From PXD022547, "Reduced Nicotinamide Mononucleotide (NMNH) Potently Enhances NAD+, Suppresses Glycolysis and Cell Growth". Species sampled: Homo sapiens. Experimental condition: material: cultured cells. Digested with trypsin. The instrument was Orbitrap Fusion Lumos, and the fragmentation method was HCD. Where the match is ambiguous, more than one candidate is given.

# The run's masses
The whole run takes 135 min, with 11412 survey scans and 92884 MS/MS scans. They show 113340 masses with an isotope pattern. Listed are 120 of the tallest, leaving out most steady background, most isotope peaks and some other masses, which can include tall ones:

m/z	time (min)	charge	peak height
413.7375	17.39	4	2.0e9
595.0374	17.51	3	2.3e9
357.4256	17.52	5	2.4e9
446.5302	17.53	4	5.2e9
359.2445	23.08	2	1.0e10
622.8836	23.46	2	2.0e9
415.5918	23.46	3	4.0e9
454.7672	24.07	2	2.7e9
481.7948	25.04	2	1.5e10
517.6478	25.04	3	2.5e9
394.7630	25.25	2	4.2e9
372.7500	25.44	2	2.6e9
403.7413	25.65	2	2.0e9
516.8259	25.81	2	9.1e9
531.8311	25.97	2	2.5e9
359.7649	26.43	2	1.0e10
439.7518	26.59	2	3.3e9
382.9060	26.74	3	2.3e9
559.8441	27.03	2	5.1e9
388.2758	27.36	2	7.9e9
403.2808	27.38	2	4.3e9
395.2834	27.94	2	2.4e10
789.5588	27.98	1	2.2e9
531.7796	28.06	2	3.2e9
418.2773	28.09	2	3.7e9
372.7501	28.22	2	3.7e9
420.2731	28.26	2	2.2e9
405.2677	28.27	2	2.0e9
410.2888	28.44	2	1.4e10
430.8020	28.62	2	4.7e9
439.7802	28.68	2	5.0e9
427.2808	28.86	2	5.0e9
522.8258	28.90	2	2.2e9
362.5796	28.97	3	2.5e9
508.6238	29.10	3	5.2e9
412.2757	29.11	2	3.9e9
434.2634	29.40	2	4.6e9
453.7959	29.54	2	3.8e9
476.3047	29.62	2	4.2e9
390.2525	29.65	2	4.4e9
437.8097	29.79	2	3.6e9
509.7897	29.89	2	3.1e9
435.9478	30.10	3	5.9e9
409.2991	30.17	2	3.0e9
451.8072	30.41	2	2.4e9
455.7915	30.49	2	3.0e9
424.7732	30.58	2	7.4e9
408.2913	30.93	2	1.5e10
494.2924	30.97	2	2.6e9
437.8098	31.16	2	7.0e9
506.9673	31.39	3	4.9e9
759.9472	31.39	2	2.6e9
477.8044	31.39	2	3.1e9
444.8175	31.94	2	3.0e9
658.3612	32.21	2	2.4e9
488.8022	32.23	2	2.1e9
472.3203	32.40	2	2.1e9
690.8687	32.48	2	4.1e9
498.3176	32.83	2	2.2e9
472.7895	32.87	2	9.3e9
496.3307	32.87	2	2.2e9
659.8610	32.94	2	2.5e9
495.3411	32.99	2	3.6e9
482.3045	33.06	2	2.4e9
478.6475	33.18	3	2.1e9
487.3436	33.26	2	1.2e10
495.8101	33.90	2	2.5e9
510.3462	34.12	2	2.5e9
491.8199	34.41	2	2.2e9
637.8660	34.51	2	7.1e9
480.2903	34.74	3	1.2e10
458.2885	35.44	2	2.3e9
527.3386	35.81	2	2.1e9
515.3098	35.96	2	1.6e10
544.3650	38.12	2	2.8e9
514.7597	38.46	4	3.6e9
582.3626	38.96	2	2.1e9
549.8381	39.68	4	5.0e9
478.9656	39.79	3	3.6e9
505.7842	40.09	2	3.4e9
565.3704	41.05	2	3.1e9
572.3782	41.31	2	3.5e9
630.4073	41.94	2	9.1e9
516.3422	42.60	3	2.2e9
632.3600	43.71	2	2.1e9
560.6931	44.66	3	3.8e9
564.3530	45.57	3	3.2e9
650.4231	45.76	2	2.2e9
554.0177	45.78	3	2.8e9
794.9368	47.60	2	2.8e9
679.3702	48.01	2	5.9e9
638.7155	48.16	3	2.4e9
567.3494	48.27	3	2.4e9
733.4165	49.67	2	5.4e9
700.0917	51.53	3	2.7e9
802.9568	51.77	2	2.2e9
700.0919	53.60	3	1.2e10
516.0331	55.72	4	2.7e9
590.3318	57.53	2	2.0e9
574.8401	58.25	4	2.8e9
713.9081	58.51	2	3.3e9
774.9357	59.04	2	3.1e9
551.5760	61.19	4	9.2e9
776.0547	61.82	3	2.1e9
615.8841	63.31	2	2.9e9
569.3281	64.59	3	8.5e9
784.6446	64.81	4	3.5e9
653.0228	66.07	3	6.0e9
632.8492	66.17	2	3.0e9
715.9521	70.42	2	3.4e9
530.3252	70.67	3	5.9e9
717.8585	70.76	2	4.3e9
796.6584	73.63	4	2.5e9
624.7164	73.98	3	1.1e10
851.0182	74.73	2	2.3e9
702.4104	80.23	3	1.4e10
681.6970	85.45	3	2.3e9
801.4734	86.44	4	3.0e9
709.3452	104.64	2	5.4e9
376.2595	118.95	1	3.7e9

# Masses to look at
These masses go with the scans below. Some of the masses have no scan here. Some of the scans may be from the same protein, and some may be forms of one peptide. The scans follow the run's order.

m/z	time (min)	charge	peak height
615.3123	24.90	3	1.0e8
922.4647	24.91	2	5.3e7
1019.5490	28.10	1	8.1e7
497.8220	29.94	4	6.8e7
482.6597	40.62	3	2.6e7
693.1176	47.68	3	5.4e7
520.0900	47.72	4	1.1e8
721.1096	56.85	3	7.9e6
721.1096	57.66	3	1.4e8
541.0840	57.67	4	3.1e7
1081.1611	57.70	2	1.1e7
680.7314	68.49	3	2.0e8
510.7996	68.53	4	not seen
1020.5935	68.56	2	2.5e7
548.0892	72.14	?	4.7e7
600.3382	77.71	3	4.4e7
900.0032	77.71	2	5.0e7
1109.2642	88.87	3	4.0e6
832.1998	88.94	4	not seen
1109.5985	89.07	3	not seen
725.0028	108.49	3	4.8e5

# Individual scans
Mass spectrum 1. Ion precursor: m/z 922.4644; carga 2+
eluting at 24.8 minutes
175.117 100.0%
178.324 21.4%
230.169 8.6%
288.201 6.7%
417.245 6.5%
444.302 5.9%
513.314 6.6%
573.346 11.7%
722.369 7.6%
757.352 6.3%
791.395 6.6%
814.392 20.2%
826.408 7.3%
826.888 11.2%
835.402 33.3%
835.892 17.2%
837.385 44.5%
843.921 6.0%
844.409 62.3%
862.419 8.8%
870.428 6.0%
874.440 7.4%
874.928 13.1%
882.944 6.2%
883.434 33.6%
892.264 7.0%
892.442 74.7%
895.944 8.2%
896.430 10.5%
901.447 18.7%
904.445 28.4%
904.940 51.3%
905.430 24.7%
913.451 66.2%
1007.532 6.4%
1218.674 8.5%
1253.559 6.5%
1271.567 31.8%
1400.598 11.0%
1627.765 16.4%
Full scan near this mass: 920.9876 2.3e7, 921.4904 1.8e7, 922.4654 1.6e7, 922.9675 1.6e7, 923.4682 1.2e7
Sequence: (tmt)-TNYNDRYDEIRR
Certainty: high
Labelled peaks: 175.117 is y1, 230.169 is intact tag, 444.302 is y3, 573.346 is y4, 722.369 is b4, 757.352 is b10++, 826.408 is b11-H2O++, 826.888 is b11-NH3++, 835.402 is b11++, 837.385 is b5, 913.451 is precursor-H2O++, 1007.532 is y7, 1253.559 is b8-H2O, 1271.567 is b8, 1400.598 is b9

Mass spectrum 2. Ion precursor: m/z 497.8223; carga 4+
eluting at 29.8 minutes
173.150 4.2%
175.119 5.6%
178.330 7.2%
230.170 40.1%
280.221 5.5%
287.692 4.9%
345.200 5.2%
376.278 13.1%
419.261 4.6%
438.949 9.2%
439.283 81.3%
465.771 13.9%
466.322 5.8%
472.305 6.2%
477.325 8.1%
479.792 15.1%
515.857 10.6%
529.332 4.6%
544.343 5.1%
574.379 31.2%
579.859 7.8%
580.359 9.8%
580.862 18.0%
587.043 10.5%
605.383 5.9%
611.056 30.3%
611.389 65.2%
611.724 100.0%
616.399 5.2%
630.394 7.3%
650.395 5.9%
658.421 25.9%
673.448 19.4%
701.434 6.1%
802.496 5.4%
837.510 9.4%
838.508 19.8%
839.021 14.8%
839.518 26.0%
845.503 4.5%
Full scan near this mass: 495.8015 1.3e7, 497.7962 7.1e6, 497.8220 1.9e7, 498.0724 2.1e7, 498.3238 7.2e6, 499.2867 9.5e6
Sequence: (tmt)-K(tmt)AAGK(tmt)GDVPTK(tmt)
Certainty: high
Labelled peaks: 230.170 is intact tag, 287.692 is y3++, 376.278 is y1, 439.283 is b7+++, 472.305 is b8+++, 477.325 is y2, 574.379 is y3, 630.394 is y8++, 658.421 is b7++, 673.448 is y4, 701.434 is y10++, 845.503 is y6

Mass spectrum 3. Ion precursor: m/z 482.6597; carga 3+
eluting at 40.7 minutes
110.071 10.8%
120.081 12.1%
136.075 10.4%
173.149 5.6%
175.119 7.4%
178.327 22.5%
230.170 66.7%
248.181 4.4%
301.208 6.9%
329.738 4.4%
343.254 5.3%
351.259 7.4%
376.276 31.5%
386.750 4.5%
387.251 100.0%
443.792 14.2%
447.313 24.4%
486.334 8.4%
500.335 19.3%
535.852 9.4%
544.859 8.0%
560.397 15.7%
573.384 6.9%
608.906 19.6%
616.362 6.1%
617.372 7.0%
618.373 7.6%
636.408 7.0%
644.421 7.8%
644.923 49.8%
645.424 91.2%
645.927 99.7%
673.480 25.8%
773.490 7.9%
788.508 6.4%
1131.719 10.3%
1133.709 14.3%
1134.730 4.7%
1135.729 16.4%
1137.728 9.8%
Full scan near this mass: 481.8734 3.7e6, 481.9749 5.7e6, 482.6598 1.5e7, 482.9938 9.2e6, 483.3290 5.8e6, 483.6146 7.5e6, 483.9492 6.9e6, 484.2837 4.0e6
Sequence: (tmt)-AK(tmt)DILAK(tmt)
Certainty: high
Labelled peaks: 230.170 is intact tag, 301.208 is b1, 329.738 is b2++, 376.276 is y1, 387.251 is b3++, 443.792 is b4++, 447.313 is y2, 500.335 is b5++, 535.852 is b6++, 560.397 is y3, 573.384 is y6++, 673.480 is y4, 773.490 is b3, 788.508 is y5

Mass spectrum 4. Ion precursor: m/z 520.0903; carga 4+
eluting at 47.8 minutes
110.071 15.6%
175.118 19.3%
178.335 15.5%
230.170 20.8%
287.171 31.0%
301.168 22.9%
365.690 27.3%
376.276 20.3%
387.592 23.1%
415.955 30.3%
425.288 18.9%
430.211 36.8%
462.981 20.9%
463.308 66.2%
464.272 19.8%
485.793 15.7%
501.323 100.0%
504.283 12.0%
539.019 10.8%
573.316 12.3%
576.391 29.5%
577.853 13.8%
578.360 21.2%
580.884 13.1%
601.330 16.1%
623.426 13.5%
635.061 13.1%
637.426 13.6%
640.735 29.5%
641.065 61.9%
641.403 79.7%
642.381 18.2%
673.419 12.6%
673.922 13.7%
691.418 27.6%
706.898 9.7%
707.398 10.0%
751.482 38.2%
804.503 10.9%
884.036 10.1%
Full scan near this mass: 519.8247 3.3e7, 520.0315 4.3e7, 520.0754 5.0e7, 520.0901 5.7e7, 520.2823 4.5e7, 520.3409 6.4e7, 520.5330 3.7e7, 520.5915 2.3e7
Sequence: (tmt)-K(tmt)K(tmt)ESILDLSK(tmt)
Certainty: high
Labelled peaks: 230.170 is intact tag, 376.276 is y1, 387.592 is b4+++, 425.288 is b5+++, 462.981 is b6+++, 463.308 is y2, 501.323 is b7+++, 539.019 is b8+++, 576.391 is y3, 580.884 is b4++, 637.426 is b5++, 691.418 is y4, 751.482 is b7++, 804.503 is y5

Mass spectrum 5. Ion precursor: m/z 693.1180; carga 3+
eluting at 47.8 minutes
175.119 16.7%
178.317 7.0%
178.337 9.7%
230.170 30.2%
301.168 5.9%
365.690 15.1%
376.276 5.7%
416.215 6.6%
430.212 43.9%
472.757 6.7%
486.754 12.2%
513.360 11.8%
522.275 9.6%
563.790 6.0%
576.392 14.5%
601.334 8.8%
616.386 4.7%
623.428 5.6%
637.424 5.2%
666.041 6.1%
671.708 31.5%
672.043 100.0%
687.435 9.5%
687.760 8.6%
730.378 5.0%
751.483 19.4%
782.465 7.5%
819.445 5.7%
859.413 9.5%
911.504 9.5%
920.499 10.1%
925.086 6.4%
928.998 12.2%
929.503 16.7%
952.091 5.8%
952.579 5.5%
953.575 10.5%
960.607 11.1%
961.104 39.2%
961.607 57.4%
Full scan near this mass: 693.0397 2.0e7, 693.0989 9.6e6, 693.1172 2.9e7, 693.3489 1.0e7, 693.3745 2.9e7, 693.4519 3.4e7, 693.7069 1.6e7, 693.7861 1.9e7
The same neutral mass as scan 4, at another charge and at about the same time. Shared peaks include scan 4's b5++, b7++, y1 and y3.
Sequence: (tmt)-K(tmt)K(tmt)ESILDLSK(tmt)
Certainty: fairly high
Labelled peaks: 230.170 is intact tag, 376.276 is y1, 576.392 is y3, 637.424 is b5++, 687.435 is precursor-NH3+++, 751.483 is b7++

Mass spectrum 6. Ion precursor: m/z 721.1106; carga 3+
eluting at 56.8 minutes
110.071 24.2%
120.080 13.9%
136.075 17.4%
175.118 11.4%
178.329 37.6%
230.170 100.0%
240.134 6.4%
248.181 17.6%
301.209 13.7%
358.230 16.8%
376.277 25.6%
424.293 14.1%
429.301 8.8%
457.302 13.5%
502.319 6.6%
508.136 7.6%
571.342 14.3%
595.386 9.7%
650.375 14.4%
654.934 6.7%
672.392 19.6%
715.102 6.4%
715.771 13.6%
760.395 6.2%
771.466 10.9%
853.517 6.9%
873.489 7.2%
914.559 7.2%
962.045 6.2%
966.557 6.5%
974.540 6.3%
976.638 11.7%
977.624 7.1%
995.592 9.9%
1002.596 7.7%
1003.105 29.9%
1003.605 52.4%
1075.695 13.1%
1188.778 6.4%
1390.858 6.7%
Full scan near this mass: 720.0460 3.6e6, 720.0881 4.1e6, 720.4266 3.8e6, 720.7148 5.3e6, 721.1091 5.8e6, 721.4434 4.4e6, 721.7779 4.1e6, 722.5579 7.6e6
Sequence: (tmt)-AGVNTVTTLVENK(tmt)K(tmt)
Certainty: high
Labelled peaks: 230.170 is intact tag, 301.209 is b1, 358.230 is b2, 376.277 is y1, 424.293 is y3++, 429.301 is a3, 457.302 is b3, 571.342 is b4, 672.392 is b5, 715.102 is precursor-H2O+++, 771.466 is b6, 976.638 is y4, 1075.695 is y5, 1188.778 is y6, 1390.858 is y8

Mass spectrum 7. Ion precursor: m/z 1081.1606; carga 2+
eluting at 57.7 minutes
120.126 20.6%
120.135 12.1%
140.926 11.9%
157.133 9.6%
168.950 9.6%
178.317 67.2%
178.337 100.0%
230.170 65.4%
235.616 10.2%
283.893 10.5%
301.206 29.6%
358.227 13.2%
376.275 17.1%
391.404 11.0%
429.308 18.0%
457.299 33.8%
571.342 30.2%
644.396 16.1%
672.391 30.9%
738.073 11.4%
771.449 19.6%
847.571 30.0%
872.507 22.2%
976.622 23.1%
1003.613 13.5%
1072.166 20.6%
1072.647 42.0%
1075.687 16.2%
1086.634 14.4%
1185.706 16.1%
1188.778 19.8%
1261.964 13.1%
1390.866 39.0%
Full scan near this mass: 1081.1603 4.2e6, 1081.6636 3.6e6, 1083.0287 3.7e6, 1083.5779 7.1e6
Same neutral mass as scan 6, at another charge. Shared peaks include that scan's b4, b5, b6, y1, y4, y5, y6 and y8.
Sequence: (tmt)-AGVNTVTTLVENK(tmt)K(tmt)
Certainty: high
Labelled peaks: 230.170 is intact tag, 301.206 is b1, 358.227 is b2, 376.275 is y1, 429.308 is a3, 457.299 is b3, 571.342 is b4, 644.396 is a5, 672.391 is b5, 771.449 is b6, 847.571 is y3, 872.507 is b7, 976.622 is y4, 1072.166 is precursor-H2O++, 1072.647 is precursor-NH3++, 1075.687 is y5, 1086.634 is b9, 1185.706 is b10, 1188.778 is y6, 1390.866 is y8

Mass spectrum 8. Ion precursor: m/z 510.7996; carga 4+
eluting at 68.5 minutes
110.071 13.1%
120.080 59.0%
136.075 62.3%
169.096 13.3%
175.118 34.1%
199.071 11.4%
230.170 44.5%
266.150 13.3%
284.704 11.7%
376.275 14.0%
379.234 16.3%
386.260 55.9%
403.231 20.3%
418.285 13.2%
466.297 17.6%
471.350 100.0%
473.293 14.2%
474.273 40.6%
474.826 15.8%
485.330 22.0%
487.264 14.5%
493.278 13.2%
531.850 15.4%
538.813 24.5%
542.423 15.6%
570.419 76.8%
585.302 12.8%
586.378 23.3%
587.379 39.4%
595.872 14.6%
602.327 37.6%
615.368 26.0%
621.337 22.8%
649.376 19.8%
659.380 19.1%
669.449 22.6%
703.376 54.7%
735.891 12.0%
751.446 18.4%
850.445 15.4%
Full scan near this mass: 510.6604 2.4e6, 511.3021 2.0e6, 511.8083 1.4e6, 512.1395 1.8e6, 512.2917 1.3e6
Sequence: LK(tmt)VPPAINQFTQALDR
Certainty: high
Labelled peaks: 120.080 is imm F, 169.096 is internal PA, 175.118 is y1, 230.170 is intact tag, 266.150 is internal PPA, 379.234 is internal PPAI, 403.231 is y3, 418.285 is b6++, 471.350 is b2, 474.273 is y4, 474.826 is b7++, 493.278 is internal PPAIN, 531.850 is b8++, 542.423 is a3, 570.419 is b3, 585.302 is y5-NH3, 602.327 is y5, 621.337 is internal PPAINQ, 703.376 is y6, 735.891 is y13++, 850.445 is y7

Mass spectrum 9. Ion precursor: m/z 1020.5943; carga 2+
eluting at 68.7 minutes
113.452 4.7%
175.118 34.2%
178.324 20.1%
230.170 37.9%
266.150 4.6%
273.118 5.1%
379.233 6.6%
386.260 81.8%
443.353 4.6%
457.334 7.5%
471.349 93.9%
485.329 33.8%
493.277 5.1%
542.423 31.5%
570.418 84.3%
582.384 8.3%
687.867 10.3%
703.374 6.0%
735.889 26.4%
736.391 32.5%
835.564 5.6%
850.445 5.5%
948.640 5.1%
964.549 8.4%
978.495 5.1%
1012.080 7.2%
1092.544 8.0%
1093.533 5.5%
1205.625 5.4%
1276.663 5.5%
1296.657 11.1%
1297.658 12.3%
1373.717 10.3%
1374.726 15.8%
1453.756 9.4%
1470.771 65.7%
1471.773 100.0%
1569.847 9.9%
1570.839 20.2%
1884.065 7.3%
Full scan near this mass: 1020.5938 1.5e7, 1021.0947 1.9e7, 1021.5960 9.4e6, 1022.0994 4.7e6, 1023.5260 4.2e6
The same neutral mass as scan 8, at another charge and at about the same time. The peaks in common include that scan's b2, b3, y1, y6, y7 and y13++.
Sequence: LK(tmt)VPPAINQFTQALDR
Certainty: high
Labelled peaks: 175.118 is y1, 230.170 is intact tag, 266.150 is internal PPA, 273.118 is y2-NH3, 379.233 is internal PPAI, 443.353 is a2, 457.334 is internal K(tmt)V, 471.349 is b2, 493.277 is internal PPAIN, 542.423 is a3, 570.418 is b3, 703.374 is y6, 735.889 is y13++, 736.391 is y13++ 13C, 835.564 is b6, 850.445 is y7, 948.640 is b7, 978.495 is y8, 1012.080 is precursor-NH3++, 1092.544 is y9, 1205.625 is y10, 1276.663 is y11, 1373.717 is y12, 1374.726 is y12 13C, 1453.756 is y13-NH3, 1470.771 is y13, 1471.773 is y13 13C, 1569.847 is y14

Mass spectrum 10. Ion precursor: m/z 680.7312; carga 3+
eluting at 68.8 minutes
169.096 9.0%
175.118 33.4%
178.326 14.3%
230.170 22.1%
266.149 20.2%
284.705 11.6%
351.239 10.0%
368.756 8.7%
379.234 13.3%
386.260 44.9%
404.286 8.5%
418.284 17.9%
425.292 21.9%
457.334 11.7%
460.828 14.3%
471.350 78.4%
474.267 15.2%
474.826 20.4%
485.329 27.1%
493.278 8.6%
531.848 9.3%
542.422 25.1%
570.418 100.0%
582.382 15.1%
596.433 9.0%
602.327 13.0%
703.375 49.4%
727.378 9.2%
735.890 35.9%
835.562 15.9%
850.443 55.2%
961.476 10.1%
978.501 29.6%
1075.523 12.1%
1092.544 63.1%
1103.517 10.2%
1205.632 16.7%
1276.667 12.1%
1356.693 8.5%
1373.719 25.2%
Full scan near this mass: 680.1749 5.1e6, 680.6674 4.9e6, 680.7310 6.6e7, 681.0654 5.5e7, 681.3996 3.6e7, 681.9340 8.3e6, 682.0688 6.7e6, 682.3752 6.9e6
Same neutral mass as scan 9, in a different charge state and at about the same time. The peaks in common include that scan's y6, y7, y8, y9, y10, y11, y12 and y13++.
Sequence: LK(tmt)VPPAINQFTQALDR
Certainty: high
Labelled peaks: 169.096 is internal PA, 175.118 is y1, 230.170 is intact tag, 266.149 is internal PPA, 379.234 is internal PPAI, 418.284 is b6++, 457.334 is internal K(tmt)V, 471.350 is b2, 474.267 is y4, 474.826 is b7++, 493.278 is internal PPAIN, 531.848 is b8++, 542.422 is a3, 570.418 is b3, 602.327 is y5, 703.375 is y6, 727.378 is y13-NH3++, 735.890 is y13++, 835.562 is b6, 850.443 is y7, 961.476 is y8-NH3, 978.501 is y8, 1075.523 is y9-NH3, 1092.544 is y9, 1205.632 is y10, 1276.667 is y11, 1356.693 is y12-NH3, 1373.719 is y12

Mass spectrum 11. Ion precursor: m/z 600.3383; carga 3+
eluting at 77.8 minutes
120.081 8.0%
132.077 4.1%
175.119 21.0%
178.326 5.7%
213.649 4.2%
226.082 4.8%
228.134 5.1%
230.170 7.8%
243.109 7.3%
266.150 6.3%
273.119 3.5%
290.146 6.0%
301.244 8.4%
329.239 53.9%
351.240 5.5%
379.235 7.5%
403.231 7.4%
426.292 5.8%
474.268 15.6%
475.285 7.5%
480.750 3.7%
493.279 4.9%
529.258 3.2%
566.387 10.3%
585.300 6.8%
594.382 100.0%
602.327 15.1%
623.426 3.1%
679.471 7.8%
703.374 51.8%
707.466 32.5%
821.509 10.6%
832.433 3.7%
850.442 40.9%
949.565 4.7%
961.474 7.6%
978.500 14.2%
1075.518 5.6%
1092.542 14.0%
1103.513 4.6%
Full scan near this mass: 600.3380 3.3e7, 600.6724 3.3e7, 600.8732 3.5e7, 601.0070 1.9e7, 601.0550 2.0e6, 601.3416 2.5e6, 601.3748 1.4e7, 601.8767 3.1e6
Relative to scan 8, this peptide measures about 241.18 Da lighter. Recurring here: that scan's y1, y3, y4, y5, y6 and y7. Moved by the same mass: scan 8's b3 to 329.239 (b1 here).
Sequence: (tmt)-VPPAINQFTQALDR
Certainty: high
Labelled peaks: 120.081 is imm F, 175.119 is y1, 228.134 is internal IN, 230.170 is intact tag, 243.109 is internal NQ, 266.150 is internal PPA, 273.119 is y2-NH3, 290.146 is y2, 301.244 is a1, 329.239 is b1, 379.235 is internal PPAI, 403.231 is y3, 426.292 is b2, 474.268 is y4, 480.750 is y8-H2O++, 493.279 is internal PPAIN, 566.387 is a4, 585.300 is y5-NH3, 594.382 is b4, 602.327 is y5, 679.471 is a5, 703.374 is y6, 707.466 is b5, 821.509 is b6, 832.433 is y7-H2O, 850.442 is y7, 949.565 is b7, 961.474 is y8-NH3, 978.500 is y8, 1075.518 is y9-NH3, 1092.542 is y9

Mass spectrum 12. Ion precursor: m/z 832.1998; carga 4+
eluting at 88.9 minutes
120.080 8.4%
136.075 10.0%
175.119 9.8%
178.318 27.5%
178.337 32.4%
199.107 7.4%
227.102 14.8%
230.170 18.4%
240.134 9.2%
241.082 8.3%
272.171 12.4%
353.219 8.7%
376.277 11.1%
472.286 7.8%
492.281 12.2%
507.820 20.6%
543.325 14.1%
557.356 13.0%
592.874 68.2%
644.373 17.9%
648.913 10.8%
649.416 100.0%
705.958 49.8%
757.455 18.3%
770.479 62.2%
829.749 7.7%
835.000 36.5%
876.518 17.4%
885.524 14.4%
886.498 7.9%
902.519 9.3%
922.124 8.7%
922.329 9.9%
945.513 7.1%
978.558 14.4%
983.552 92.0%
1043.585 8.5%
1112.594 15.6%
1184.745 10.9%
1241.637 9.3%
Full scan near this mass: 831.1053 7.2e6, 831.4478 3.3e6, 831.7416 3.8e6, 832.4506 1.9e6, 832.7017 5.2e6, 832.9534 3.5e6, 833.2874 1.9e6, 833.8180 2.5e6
Sequence: (tmt)-IK(tmt)QADVALLEETADEEEPELTASLPR
Certainty: high
Labelled peaks: 175.119 is y1, 199.107 is internal EP-CO, 227.102 is internal EP, 230.170 is intact tag, 272.171 is y2, 472.286 is y4, 492.281 is y9++, 507.820 is b5++, 543.325 is y5, 557.356 is b6++, 592.874 is b7++, 644.373 is y6, 649.416 is b8++, 705.958 is b9++, 757.455 is y7, 770.479 is b10++, 835.000 is b11++, 876.518 is b12-H2O++, 885.524 is b12++, 886.498 is y8, 978.558 is b14++, 983.552 is y9, 1112.594 is y10, 1184.745 is b7, 1241.637 is y11

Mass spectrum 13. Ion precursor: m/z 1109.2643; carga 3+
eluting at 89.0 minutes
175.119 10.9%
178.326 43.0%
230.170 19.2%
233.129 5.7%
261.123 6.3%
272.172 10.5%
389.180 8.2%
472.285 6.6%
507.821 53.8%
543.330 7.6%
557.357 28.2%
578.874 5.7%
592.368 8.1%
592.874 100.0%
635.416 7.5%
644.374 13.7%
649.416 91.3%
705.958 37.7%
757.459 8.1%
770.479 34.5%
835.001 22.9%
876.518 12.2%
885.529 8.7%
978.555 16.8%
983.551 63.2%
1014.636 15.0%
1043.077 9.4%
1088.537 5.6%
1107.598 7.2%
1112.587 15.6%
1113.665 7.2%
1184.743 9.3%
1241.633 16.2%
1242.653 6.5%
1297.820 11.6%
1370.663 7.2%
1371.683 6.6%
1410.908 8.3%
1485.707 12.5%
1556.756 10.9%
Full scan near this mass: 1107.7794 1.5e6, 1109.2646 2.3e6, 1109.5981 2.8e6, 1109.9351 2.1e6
The same neutral mass as scan 12, at another charge and at about the same time. Recurring here: scan 12's y2, y4, y5, y6, y7, y9, y10 and y11.
Sequence: (tmt)-IK(tmt)QADVALLEETADEEEPELTASLPR
Certainty: high
Labelled peaks: 175.119 is y1, 230.170 is intact tag, 272.172 is y2, 472.285 is y4, 507.821 is b5++, 543.330 is y5, 557.357 is b6++, 592.874 is b7++, 644.374 is y6, 649.416 is b8++, 705.958 is b9++, 757.459 is y7, 770.479 is b10++, 835.001 is b11++, 876.518 is b12-H2O++, 885.529 is b12++, 978.555 is b14++, 983.551 is y9, 1014.636 is b5, 1043.077 is b15++, 1107.598 is b16++, 1112.587 is y10, 1184.743 is b7, 1241.633 is y11, 1297.820 is b8, 1410.908 is b9, 1485.707 is y13, 1556.756 is y14

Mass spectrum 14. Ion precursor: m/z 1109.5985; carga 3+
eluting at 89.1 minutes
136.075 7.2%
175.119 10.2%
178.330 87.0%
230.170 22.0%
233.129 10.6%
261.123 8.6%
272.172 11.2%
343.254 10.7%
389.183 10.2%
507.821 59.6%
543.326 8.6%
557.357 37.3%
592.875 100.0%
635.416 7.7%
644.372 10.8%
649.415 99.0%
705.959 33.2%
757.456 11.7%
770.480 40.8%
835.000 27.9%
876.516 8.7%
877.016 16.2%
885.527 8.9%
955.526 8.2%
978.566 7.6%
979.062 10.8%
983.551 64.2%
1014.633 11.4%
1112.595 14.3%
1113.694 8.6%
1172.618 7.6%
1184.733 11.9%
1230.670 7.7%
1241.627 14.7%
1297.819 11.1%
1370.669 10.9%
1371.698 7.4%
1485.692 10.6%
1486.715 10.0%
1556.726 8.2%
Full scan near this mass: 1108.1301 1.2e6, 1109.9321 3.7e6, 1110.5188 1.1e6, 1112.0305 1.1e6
Sequence: (tmt)-IK(tmt)QADVALLEETADEEEPELTASLPR picked at isotope +1
Certainty: high
Labelled peaks: 175.119 is y1, 230.170 is intact tag, 272.172 is y2, 343.254 is b1, 507.821 is b5++, 543.326 is y5, 557.357 is b6++, 592.875 is b7++, 644.372 is y6, 649.415 is b8++, 705.959 is b9++, 757.456 is y7, 770.480 is b10++, 835.000 is b11++, 876.516 is b12-H2O++, 877.016 is b12-NH3++, 885.527 is b12++, 978.566 is b14++, 979.062 is b14++ 13C, 983.551 is y9, 1014.633 is b5, 1112.595 is y10, 1113.694 is b6, 1184.733 is b7, 1241.627 is y11, 1297.819 is b8, 1370.669 is y12, 1485.692 is y13, 1556.726 is y14

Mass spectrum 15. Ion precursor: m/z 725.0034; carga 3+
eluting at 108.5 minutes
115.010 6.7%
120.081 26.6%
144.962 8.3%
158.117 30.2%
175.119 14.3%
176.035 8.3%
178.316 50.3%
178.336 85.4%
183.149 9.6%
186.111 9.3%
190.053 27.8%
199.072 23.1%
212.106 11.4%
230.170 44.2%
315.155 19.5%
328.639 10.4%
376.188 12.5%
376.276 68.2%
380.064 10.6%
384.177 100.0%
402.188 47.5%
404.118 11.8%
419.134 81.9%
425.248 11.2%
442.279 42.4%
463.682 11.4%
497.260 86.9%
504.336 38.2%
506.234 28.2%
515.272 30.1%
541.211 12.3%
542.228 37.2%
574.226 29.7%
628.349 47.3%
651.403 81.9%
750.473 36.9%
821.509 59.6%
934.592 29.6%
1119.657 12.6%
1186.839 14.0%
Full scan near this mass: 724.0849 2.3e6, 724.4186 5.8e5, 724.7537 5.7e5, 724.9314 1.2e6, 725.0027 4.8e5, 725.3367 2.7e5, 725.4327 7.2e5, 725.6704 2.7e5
Sequence: not identified

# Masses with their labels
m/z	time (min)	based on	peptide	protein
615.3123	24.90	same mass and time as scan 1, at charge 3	(tmt)-TNYNDRYDEIRR	RPL7A
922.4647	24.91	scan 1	(tmt)-TNYNDRYDEIRR	RPL7A
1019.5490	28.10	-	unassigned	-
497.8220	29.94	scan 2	(tmt)-K(tmt)AAGK(tmt)GDVPTK(tmt)	RPL7A
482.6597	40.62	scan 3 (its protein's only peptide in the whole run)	(tmt)-AK(tmt)DILAK(tmt)	ARHGAP28 (rests on one peptide)
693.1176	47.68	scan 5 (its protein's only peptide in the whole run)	(tmt)-K(tmt)K(tmt)ESILDLSK(tmt)	LSM7 (rests on one peptide)
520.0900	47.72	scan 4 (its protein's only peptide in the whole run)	(tmt)-K(tmt)K(tmt)ESILDLSK(tmt)	LSM7 (rests on one peptide)
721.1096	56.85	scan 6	(tmt)-AGVNTVTTLVENK(tmt)K(tmt)	RPL7A
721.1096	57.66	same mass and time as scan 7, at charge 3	(tmt)-AGVNTVTTLVENK(tmt)K(tmt)	RPL7A
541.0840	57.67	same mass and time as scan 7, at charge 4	(tmt)-AGVNTVTTLVENK(tmt)K(tmt)	RPL7A
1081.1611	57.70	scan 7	(tmt)-AGVNTVTTLVENK(tmt)K(tmt)	RPL7A
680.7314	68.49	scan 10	LK(tmt)VPPAINQFTQALDR	RPL7A
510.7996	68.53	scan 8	LK(tmt)VPPAINQFTQALDR	RPL7A
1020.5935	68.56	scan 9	LK(tmt)VPPAINQFTQALDR	RPL7A
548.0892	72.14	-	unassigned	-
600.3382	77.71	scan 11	(tmt)-VPPAINQFTQALDR	RPL7A
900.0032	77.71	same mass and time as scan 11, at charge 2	(tmt)-VPPAINQFTQALDR	RPL7A
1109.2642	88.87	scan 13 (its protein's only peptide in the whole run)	(tmt)-IK(tmt)QADVALLEETADEEEPELTASLPR	TRIM32 (rests on one peptide)
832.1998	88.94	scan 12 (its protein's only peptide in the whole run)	(tmt)-IK(tmt)QADVALLEETADEEEPELTASLPR	TRIM32 (rests on one peptide)
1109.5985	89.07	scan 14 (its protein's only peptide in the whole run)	(tmt)-IK(tmt)QADVALLEETADEEEPELTASLPR picked at isotope +1	TRIM32 (rests on one peptide)
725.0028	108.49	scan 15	unassigned	-

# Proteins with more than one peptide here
- Scans 1, 2, 6, 7, 8, 9, 10 and 11: 5 peptides of Large ribosomal subunit protein eL8 (RPL7A, P62424). These scans cover residues 74-89, 121-131, 138-151 and 224-235 of its 266 residues.